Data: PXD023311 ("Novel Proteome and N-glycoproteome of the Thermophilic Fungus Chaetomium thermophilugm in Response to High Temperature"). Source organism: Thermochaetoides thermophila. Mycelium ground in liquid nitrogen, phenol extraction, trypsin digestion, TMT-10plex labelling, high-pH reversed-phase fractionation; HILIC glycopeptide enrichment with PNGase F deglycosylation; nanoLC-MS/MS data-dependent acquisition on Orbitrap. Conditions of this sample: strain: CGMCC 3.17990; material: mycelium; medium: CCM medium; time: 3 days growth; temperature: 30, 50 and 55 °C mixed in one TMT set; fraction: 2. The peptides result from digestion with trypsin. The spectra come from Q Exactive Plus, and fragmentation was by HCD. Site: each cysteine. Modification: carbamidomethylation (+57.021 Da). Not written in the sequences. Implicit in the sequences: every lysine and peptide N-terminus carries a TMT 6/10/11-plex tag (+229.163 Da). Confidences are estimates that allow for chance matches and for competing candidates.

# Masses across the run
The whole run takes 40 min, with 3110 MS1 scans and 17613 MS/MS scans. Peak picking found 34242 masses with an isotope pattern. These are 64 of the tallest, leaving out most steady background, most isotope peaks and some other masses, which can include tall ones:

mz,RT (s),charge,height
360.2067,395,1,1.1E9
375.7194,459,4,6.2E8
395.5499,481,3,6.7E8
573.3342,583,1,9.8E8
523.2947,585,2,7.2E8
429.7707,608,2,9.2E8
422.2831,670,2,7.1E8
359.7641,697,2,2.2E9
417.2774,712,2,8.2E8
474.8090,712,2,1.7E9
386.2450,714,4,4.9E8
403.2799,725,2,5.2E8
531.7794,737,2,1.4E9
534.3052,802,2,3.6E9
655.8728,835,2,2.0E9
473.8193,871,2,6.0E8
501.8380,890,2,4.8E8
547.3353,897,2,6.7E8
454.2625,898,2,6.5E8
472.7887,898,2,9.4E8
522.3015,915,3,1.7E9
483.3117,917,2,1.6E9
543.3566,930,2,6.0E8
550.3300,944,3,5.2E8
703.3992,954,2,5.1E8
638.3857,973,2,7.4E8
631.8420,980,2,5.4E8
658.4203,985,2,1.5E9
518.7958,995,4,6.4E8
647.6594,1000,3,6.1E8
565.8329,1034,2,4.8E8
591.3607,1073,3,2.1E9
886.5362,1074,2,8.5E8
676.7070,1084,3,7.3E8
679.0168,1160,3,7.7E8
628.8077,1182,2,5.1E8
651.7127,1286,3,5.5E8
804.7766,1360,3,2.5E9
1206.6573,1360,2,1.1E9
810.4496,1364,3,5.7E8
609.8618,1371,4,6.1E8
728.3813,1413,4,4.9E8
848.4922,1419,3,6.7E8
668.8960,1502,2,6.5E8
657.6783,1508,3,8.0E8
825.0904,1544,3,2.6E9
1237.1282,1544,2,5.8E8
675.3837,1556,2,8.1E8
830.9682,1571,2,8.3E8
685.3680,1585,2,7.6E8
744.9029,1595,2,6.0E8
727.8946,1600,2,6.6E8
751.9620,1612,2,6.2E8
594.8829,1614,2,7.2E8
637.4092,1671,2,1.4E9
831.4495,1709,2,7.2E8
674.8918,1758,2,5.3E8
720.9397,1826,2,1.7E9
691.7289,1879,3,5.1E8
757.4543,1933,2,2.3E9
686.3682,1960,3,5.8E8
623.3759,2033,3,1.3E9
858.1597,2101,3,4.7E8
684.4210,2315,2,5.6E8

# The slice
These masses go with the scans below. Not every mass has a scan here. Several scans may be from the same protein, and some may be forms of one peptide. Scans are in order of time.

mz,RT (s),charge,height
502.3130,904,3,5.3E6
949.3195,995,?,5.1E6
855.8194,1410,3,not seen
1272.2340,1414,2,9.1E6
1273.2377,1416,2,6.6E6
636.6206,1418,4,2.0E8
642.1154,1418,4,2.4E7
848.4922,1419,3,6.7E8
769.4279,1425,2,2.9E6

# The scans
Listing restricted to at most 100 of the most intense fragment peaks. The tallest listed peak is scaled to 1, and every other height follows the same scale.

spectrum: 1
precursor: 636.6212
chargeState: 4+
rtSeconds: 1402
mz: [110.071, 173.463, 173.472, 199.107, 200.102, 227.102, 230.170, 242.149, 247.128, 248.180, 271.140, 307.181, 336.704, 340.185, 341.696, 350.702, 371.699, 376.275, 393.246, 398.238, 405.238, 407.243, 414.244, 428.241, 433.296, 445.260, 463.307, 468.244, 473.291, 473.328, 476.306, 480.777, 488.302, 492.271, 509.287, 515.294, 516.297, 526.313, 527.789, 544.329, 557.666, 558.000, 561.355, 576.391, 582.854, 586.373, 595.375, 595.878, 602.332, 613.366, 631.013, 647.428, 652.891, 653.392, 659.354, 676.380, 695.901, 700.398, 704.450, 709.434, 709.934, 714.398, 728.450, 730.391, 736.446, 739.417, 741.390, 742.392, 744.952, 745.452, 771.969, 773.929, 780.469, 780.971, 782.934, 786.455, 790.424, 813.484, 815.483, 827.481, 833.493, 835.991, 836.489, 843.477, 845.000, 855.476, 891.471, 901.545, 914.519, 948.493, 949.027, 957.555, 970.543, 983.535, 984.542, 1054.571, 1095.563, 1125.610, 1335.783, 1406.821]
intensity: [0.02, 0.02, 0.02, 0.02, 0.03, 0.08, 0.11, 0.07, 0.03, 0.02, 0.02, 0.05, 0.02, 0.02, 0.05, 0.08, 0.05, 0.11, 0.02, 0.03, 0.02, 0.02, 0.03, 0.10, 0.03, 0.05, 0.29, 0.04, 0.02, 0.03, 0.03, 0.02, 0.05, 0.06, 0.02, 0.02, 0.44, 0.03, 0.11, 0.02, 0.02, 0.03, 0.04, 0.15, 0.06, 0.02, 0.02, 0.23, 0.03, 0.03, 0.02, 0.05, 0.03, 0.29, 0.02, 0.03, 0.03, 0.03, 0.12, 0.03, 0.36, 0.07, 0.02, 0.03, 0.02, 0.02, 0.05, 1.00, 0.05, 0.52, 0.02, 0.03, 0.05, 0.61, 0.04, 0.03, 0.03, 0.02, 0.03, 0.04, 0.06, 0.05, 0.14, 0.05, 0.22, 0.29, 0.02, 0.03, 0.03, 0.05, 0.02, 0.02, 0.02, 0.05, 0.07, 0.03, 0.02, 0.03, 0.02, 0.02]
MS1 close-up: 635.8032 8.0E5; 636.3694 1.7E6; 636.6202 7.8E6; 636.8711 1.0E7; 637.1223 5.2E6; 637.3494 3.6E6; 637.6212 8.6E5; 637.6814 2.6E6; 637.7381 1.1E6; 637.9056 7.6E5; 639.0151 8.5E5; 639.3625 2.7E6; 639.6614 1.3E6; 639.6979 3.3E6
First choice: TNAPEIQAAIDKEGAISK, very high
Source protein: ATP synthase subunit alpha (CTHT_0073120, G0SHR7, Chaetomium thermophilum)
Ions assigned: 742.392 (b5+) | 780.971 (y11++) | 745.452 (y10++) | 516.297 (b3+) | 709.934 (y9++) | 463.307 (y2+) | 855.476 (b6+) | 653.392 (y8++) | 595.878 (y7++) | 845.000 (y12++) | 576.391 (y3+) | 836.489 (y12-NH3++) | 704.450 (y5+) | 376.275 (y1+) | 230.170 (tag ion) | 227.102 (internal-PE) | 714.398 (a5+) | 242.149 (internal-IQ) | 984.542 (b15++) | 833.493 (y6+) | 647.428 (y4+) | 445.260 (b2+) | 983.535 (b7+) | 488.302 (a3+) | 835.991 (y12-H2O++) | 827.481 (a6+) | 468.244 (internal-PEIQ) | 901.545 (y13++) | 200.102 (internal-QA) | 1125.610 (b9+) | 815.483 (y6-H2O+) | 1054.571 (b8+) | 602.332 (internal-DKE) | 586.373 (internal-IDK) | 473.291 (internal-DK) | 771.969 (y11-H2O++) | 271.140 (internal-QAA) | 659.354 (internal-DKEG) | 544.329 (internal-KEG) | 957.555 (y14-NH3++) | 949.027 (b14++) | 736.446 (y10-H2O++) | 340.185 (internal-PEI) | 199.107 (internal-PE-CO)

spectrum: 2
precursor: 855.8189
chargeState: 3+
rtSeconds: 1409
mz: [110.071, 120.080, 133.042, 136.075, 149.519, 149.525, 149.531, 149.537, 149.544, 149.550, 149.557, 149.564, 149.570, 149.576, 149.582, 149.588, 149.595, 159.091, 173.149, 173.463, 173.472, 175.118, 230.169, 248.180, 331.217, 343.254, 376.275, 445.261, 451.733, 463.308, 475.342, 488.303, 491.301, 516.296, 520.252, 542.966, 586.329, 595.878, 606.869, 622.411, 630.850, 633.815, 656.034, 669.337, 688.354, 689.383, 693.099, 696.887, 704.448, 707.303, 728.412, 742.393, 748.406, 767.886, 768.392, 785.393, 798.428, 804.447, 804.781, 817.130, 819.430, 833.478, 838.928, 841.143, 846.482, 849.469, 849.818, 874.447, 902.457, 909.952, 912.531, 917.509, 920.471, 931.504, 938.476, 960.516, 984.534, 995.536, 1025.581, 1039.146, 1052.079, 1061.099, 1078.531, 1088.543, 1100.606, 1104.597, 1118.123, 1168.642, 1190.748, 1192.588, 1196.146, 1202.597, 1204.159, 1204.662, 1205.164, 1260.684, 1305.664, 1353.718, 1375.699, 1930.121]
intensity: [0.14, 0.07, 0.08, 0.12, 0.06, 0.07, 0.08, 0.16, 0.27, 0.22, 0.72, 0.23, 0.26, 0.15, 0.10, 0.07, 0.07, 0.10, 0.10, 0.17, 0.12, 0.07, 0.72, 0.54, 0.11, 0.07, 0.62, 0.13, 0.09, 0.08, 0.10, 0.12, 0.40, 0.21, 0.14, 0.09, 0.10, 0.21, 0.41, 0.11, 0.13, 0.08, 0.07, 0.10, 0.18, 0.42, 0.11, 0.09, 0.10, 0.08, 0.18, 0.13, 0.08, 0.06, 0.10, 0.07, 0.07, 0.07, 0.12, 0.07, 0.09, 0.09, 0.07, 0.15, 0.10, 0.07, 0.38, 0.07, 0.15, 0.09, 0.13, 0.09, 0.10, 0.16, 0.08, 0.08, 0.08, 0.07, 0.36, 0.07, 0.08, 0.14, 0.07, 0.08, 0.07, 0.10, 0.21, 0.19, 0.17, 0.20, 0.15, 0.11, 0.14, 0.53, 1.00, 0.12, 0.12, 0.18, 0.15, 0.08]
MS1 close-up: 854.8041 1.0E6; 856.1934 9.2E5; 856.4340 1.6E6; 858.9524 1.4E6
Against scan 1, the neutral mass is about 21.98 Da heavier. The peaks in common include that scan's b2+, b3+, b5+, y1+, y2+, y5+ and y7++. Shifted by that mass, divided by the ion's charge: scan 1's b15++ to 995.536, y13++ to 912.531.
First choice: TNAPEIQAAIDKEGAISK with a sodium ion in place of a proton (+21.982 Da); the site is not settled, high
Source protein: ATP synthase subunit alpha (CTHT_0073120, G0SHR7, Chaetomium thermophilum)
Ions assigned: 230.169 (tag ion) | 376.275 (y1+) | 849.818 (p-H2O+++) | 1025.581 (y15++) | 1118.123 (y17++) | 595.878 (y7++) | 516.296 (b3+) | 1190.748 (y7+) | 931.504 (b13++) | 1375.699 (b11+) | 1061.099 (y16++) | 742.393 (b5+) | 445.261 (b2+) | 912.531 (y13++) | 488.303 (a3+) | 331.217 (b1+) | 704.448 (y5+) | 1052.079 (b16++) | 463.308 (y2+) | 995.536 (b15++)

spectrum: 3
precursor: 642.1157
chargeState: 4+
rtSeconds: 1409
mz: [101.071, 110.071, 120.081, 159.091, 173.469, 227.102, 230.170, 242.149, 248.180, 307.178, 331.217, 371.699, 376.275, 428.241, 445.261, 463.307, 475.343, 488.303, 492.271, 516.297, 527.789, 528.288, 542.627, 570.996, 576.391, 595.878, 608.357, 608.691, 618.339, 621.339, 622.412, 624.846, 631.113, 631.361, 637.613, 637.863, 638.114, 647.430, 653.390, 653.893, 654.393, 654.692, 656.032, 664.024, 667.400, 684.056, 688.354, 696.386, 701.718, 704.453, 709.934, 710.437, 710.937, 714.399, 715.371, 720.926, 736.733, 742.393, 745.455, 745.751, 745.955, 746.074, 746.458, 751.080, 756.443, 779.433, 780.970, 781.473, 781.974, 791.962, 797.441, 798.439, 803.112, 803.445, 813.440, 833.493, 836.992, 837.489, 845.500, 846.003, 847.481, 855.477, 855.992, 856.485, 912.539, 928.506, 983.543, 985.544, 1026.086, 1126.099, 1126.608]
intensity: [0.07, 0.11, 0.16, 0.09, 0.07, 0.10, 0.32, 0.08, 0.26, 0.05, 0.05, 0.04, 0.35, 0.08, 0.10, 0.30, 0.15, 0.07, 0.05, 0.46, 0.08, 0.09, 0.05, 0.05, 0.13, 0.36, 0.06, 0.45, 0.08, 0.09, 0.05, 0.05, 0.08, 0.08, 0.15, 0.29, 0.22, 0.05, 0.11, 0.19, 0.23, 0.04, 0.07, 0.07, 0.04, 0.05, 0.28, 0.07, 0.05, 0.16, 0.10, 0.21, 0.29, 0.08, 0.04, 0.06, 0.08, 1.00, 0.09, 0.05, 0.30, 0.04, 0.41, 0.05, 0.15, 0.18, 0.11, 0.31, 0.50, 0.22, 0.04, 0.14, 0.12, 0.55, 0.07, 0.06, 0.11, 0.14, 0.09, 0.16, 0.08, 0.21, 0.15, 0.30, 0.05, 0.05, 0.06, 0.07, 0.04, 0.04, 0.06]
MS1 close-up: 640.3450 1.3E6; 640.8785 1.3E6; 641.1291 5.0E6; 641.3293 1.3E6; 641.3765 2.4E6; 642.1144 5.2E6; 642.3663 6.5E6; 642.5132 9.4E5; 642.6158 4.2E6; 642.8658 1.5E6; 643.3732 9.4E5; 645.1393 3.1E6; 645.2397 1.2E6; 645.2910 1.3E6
First choice: not identified

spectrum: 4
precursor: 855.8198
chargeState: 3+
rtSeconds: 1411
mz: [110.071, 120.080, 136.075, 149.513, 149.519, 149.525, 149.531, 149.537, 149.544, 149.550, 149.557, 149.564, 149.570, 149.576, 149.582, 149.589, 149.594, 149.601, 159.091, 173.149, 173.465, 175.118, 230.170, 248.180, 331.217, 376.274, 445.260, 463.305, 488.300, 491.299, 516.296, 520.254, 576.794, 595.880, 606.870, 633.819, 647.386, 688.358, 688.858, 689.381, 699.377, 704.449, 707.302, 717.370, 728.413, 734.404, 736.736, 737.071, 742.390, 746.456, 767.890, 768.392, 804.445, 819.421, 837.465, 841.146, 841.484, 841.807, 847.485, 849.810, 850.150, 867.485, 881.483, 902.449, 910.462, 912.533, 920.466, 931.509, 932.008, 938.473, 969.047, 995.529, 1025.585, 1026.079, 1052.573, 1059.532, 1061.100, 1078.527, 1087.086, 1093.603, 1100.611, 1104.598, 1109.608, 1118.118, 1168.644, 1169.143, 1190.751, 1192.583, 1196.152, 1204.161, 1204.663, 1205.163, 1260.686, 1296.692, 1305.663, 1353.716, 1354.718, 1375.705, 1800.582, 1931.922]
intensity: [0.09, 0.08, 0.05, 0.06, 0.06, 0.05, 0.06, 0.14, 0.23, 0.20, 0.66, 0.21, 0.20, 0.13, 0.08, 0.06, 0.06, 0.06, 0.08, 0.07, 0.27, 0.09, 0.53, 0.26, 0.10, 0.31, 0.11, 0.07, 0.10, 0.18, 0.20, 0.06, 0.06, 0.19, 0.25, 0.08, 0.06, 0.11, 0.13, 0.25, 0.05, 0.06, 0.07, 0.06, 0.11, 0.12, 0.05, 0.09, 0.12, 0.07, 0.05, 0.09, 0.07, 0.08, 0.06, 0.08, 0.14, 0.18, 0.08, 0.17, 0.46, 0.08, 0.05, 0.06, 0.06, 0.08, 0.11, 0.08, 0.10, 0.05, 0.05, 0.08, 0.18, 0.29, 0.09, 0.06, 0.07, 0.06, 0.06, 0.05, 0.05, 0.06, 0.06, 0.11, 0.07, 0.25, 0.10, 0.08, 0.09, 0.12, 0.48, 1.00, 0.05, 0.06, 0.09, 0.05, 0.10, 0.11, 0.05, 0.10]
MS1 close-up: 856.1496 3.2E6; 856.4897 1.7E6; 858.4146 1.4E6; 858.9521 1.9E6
Same precursor as scan 2 and at about the same time. The peaks in common include that scan's y2+, y5+, y7+, y7++, y13++, y15++, y16++ and y17++.
First choice: TNAPEIQAAIDKEGAISK + a sodium ion in place of a proton (+21.982 Da) (site open), high
Source protein: ATP synthase subunit alpha (CTHT_0073120, G0SHR7, Chaetomium thermophilum)
Ions assigned: 230.170 (tag ion) | 850.150 (p-NH3+++) | 376.274 (y1+) | 1026.079 (y15++ isotope) | 516.296 (b3+) | 595.880 (y7++) | 1025.585 (y15++) | 849.810 (p-H2O+++) | 742.390 (b5+) | 445.260 (b2+) | 1118.118 (y17++) | 1375.705 (b11+) | 331.217 (b1+) | 932.008 (b13++ isotope) | 488.300 (a3+) | 1190.751 (y7+) | 1052.573 (y16-NH3++) | 995.529 (b15++) | 931.509 (b13++) | 847.485 (y12-NH3++) | 912.533 (y13++) | 1061.100 (y16++) | 463.305 (y2+) | 704.449 (y5+) | 1087.086 (b17-NH3++) | 837.465 (b6-H2O+) | 1109.608 (y17-NH3++)

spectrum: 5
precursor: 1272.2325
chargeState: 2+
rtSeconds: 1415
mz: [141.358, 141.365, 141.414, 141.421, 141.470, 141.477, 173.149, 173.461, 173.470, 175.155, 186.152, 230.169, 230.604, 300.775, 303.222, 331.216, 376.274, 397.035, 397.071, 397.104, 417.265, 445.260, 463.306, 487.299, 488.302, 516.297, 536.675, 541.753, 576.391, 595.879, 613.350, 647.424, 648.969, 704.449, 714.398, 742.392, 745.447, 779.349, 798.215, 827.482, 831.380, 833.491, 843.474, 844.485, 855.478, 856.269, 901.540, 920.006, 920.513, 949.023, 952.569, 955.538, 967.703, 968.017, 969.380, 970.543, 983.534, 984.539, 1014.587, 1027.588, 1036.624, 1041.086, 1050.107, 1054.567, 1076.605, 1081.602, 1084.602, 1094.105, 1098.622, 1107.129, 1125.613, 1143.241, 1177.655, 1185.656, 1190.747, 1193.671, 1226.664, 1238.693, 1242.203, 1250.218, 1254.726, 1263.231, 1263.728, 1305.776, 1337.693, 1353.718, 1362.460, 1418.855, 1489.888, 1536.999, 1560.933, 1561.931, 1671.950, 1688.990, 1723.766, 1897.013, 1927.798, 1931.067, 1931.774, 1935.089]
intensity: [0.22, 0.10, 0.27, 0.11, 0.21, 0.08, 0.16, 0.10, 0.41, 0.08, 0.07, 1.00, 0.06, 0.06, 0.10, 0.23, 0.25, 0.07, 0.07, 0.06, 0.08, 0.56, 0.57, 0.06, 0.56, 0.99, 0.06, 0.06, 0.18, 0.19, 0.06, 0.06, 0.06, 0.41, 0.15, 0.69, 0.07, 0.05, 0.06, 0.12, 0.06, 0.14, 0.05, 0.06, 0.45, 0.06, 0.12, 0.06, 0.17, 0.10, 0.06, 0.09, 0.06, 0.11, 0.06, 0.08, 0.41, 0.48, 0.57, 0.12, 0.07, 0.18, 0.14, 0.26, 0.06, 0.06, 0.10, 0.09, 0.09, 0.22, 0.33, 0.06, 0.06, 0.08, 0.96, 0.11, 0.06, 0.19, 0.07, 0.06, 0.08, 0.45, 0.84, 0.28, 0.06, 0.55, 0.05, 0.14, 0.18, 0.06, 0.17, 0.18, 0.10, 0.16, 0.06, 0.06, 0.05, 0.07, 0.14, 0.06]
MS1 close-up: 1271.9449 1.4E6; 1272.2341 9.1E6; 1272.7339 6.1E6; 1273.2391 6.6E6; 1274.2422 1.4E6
The same neutral mass as scan 1, in a different charge state and at about the same time. Shared peaks include scan 1's y1+, y2+, y3+, y4+, y5+, y6+, y10++ and y13++.
First choice: TNAPEIQAAIDKEGAISK, very high
Source protein: ATP synthase subunit alpha (CTHT_0073120, G0SHR7, Chaetomium thermophilum)
Ions assigned: 230.169 (tag ion) | 516.297 (b3+) | 1190.747 (y7+) | 1263.728 (p-NH3++) | 742.392 (b5+) | 1014.587 (y15++) | 463.306 (y2+) | 488.302 (a3+) | 445.260 (b2+) | 1353.718 (b11+) | 984.539 (b15++) | 1263.231 (p-H2O++) | 855.478 (b6+) | 983.534 (b7+) | 704.449 (y5+) | 1125.613 (b9+) | 1305.776 (y8+) | 1054.567 (b8+) | 376.274 (y1+) | 331.216 (b1+) | 1107.129 (y17++) | 1238.693 (b10+) | 576.391 (y3+) | 1561.931 (y11+ isotope) | 1489.888 (y10+) | 1041.086 (b16++) | 1560.933 (y11+) | 920.513 (b13++) | 1688.990 (y12+) | 714.398 (a5+) | 1418.855 (y9+) | 1050.107 (y16++) | 833.491 (y6+) | 827.482 (a6+) | 901.540 (y13++) | 949.023 (b14++) | 1084.602 (b17++) | 1671.950 (y12-NH3+) | 303.222 (a1+) | 1098.622 (y17-NH3++) | 955.538 (a7+) | 417.265 (a2+) | 745.447 (y10++) | 647.424 (y4+) | 613.350 (b4+)

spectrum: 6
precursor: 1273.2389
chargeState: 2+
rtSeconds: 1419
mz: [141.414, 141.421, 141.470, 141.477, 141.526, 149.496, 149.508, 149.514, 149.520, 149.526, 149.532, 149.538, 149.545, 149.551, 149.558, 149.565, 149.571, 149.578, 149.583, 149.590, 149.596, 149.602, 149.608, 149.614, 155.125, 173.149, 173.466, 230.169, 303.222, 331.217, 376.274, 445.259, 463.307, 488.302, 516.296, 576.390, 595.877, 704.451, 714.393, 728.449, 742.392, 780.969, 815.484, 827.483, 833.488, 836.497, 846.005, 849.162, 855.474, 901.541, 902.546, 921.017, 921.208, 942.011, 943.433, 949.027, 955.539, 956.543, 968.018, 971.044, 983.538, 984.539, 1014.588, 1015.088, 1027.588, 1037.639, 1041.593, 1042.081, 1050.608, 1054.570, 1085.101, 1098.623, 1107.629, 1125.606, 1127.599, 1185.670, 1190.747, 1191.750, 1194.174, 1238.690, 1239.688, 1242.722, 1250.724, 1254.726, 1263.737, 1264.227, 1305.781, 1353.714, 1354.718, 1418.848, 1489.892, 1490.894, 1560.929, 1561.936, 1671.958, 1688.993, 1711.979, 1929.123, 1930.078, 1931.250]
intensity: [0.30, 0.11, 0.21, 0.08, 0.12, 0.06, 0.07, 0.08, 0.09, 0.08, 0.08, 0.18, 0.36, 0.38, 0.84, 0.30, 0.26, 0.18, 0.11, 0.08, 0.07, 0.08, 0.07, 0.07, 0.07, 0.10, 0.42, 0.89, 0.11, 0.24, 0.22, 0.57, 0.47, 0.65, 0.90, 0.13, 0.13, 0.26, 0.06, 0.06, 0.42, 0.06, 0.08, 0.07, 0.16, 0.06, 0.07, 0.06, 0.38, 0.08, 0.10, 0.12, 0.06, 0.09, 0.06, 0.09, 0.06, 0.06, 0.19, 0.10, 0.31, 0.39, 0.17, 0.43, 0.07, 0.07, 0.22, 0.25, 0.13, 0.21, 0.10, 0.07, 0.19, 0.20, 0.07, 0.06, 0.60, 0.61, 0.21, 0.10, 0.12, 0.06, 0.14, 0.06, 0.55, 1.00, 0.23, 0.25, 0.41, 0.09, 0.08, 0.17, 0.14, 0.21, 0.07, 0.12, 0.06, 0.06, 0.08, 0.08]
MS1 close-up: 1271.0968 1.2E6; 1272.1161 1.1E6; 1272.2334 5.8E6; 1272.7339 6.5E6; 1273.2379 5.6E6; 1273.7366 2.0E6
First choice: TNAPEIQAAIDKEGAISK at M+2, very high
Source protein: ATP synthase subunit alpha (CTHT_0073120, G0SHR7, Chaetomium thermophilum)
Ions assigned: 516.296 (b3+) | 230.169 (tag ion) | 488.302 (a3+) | 1191.750 (y7+ isotope) | 1190.747 (y7+) | 445.259 (b2+) | 463.307 (y2+) | 1015.088 (y15++ isotope) | 742.392 (b5+) | 1354.718 (b11+ isotope) | 984.539 (b15++) | 855.474 (b6+) | 983.538 (b7+) | 704.451 (y5+) | 1353.714 (b11+) | 331.217 (b1+) | 1305.781 (y8+) | 1041.593 (y16-NH3++) | 376.274 (y1+) | 1054.570 (b8+) | 1561.936 (y11+ isotope) | 1125.606 (b9+) | 1490.894 (y10+ isotope) | 1014.588 (y15++) | 833.488 (y6+) | 1560.929 (y11+) | 576.390 (y3+) | 1688.993 (y12+) | 1239.688 (b10+ isotope) | 303.222 (a1+) | 1238.690 (b10+) | 1418.848 (y9+) | 949.027 (b14++) | 1489.892 (y10+) | 815.484 (y6-H2O+) | 901.541 (y13++) | 1671.958 (y12-NH3+) | 1098.623 (y17-NH3++) | 827.483 (a6+) | 956.543 (a7+ isotope) | 780.969 (y11++) | 714.393 (a5+) | 955.539 (a7+)

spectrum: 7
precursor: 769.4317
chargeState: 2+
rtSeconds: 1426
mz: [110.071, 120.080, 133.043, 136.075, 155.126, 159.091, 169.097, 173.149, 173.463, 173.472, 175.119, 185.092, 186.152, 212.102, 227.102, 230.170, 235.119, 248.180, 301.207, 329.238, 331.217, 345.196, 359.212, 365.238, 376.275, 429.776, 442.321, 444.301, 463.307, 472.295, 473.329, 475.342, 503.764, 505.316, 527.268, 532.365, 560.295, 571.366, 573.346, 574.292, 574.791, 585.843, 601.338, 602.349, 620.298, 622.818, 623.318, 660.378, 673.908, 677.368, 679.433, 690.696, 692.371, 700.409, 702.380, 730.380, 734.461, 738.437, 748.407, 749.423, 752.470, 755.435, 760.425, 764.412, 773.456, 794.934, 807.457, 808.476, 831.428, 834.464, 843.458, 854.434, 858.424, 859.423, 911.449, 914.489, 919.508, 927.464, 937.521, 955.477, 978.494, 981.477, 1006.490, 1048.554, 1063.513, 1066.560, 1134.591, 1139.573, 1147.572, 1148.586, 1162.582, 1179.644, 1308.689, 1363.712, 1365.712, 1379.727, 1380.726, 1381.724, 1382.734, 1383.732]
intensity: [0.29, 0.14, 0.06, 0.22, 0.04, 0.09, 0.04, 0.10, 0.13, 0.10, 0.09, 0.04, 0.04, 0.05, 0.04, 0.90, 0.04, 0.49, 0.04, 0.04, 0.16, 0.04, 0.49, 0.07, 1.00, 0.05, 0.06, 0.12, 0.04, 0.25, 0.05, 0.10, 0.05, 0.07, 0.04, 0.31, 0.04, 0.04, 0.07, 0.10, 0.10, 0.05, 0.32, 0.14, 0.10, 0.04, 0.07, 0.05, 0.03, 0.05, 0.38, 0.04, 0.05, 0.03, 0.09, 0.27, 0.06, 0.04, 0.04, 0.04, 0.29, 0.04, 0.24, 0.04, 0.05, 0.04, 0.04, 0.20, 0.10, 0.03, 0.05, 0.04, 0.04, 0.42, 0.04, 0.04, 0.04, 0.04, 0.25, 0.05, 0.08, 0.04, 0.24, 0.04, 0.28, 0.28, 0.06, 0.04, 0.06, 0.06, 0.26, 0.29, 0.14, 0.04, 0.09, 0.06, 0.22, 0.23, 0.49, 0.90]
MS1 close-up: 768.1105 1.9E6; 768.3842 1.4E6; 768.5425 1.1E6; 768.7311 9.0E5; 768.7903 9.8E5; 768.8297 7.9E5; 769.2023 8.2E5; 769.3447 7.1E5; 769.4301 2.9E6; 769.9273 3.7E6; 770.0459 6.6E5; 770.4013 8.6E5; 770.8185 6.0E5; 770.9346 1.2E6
First choice: EIEEEFGVK, very high
Source protein: Putative sorbitol utilization protein (CTHT_0067490, G0SGT4, Chaetomium thermophilum)
Ions assigned: 376.275 (y1+) | 230.170 (tag ion) | 359.212 (b1+) | 859.423 (b5+) | 679.433 (y4+) | 601.338 (b3+) | 532.365 (y3+) | 1179.644 (y8+) | 1063.513 (b7+) | 1066.560 (y7+) | 730.380 (b4+) | 1162.582 (b8+) | 937.521 (y6+) | 472.295 (b2+) | 1006.490 (b6+) | 760.425 (p-H2O++) | 808.476 (y5+) | 331.217 (a1+) | 120.080 (Imm-F) | 444.301 (a2+) | 831.428 (a5+) | 475.342 (y2+) | 978.494 (a6+) | 573.346 (a3+) | 1134.591 (a8+) | 1048.554 (y7-H2O+) | 919.508 (y6-H2O+)

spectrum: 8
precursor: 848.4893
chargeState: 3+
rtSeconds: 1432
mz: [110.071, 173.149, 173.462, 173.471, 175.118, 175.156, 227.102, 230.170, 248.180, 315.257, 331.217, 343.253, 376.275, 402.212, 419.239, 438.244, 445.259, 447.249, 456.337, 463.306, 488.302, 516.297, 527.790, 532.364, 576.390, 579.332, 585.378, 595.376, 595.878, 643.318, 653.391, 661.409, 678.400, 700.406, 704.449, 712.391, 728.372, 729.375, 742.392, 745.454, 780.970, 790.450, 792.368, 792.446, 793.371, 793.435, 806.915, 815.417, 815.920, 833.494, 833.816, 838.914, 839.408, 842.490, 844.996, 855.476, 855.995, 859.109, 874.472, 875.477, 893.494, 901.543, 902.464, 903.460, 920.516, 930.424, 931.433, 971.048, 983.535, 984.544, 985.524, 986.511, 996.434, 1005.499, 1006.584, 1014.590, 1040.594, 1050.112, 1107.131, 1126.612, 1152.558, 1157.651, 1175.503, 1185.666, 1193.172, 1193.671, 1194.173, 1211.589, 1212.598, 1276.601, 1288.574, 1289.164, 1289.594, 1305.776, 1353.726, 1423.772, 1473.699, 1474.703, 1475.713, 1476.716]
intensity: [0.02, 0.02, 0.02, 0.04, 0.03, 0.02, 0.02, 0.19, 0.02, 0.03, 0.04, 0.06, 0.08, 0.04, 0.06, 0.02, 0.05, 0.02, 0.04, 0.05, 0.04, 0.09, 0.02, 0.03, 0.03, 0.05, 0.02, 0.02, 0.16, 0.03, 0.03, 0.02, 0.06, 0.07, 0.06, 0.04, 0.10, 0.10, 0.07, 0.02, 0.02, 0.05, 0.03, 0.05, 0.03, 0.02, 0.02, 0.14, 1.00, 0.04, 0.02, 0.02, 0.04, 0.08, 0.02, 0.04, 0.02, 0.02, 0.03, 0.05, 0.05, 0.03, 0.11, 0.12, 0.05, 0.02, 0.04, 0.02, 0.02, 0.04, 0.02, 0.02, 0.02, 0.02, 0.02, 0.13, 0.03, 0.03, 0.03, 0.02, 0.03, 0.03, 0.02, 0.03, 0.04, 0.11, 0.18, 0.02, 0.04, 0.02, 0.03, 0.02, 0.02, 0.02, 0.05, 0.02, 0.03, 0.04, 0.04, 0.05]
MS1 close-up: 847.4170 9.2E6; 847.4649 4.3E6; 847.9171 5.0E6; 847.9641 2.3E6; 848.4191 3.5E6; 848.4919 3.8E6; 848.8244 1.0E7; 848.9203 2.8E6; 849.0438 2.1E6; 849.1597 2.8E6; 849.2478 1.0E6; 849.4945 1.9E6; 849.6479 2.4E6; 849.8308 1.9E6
Same neutral mass as scan 5, at another charge and at about the same time. Recurring here: scan 5's y5+, y6+, y8+, y10++, y13++, y15++, y16++ and y17++.
First choice: TNAPEIQAAIDKEGAISK, very high
Source protein: ATP synthase subunit alpha (CTHT_0073120, G0SHR7, Chaetomium thermophilum)
Ions assigned: 230.170 (tag ion) | 595.878 (y7++) | 1014.590 (y15++) | 516.297 (b3+) | 376.275 (y1+) | 842.490 (p-H2O+++) | 742.392 (b5+) | 704.449 (y5+) | 445.259 (b2+) | 1353.726 (b11+) | 920.516 (b13++) | 463.306 (y2+) | 488.302 (a3+) | 331.217 (b1+) | 833.494 (y6+) | 855.476 (b6+) | 984.544 (b15++) | 901.543 (y13++) | 1107.131 (y17++) | 576.390 (y3+) | 1050.112 (y16++) | 653.391 (y8++) | 780.970 (y11++) | 745.454 (y10++) | 1305.776 (y8+) | 844.996 (y12++) | 855.995 (b12++) | 983.535 (b7+)
Apparently also in the isolation window: LLEDSDM[+15.9949]PEPFR (2+), giving 175.118 (y1+) | 419.239 (y3+) | 456.337 (b2+) | 585.378 (b3+) | 700.406 (b4+) | 792.368 (y6+) | 902.464 (b6+)

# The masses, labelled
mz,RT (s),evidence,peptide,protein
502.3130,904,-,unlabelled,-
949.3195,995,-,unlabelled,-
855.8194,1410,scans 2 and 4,TNAPEIQAAIDKEGAISK with a sodium ion in place of a proton (+21.982 Da) (unlocalised),ATP synthase subunit alpha (G0SHR7)
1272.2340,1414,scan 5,TNAPEIQAAIDKEGAISK,ATP synthase subunit alpha (G0SHR7)
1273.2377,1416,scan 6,TNAPEIQAAIDKEGAISK at M+2,ATP synthase subunit alpha (G0SHR7)
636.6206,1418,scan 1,TNAPEIQAAIDKEGAISK,ATP synthase subunit alpha (G0SHR7)
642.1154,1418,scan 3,unlabelled,-
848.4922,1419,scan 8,TNAPEIQAAIDKEGAISK,ATP synthase subunit alpha (G0SHR7)
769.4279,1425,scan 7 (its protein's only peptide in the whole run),EIEEEFGVK,Putative sorbitol utilization protein (G0SGT4) (rests on one peptide)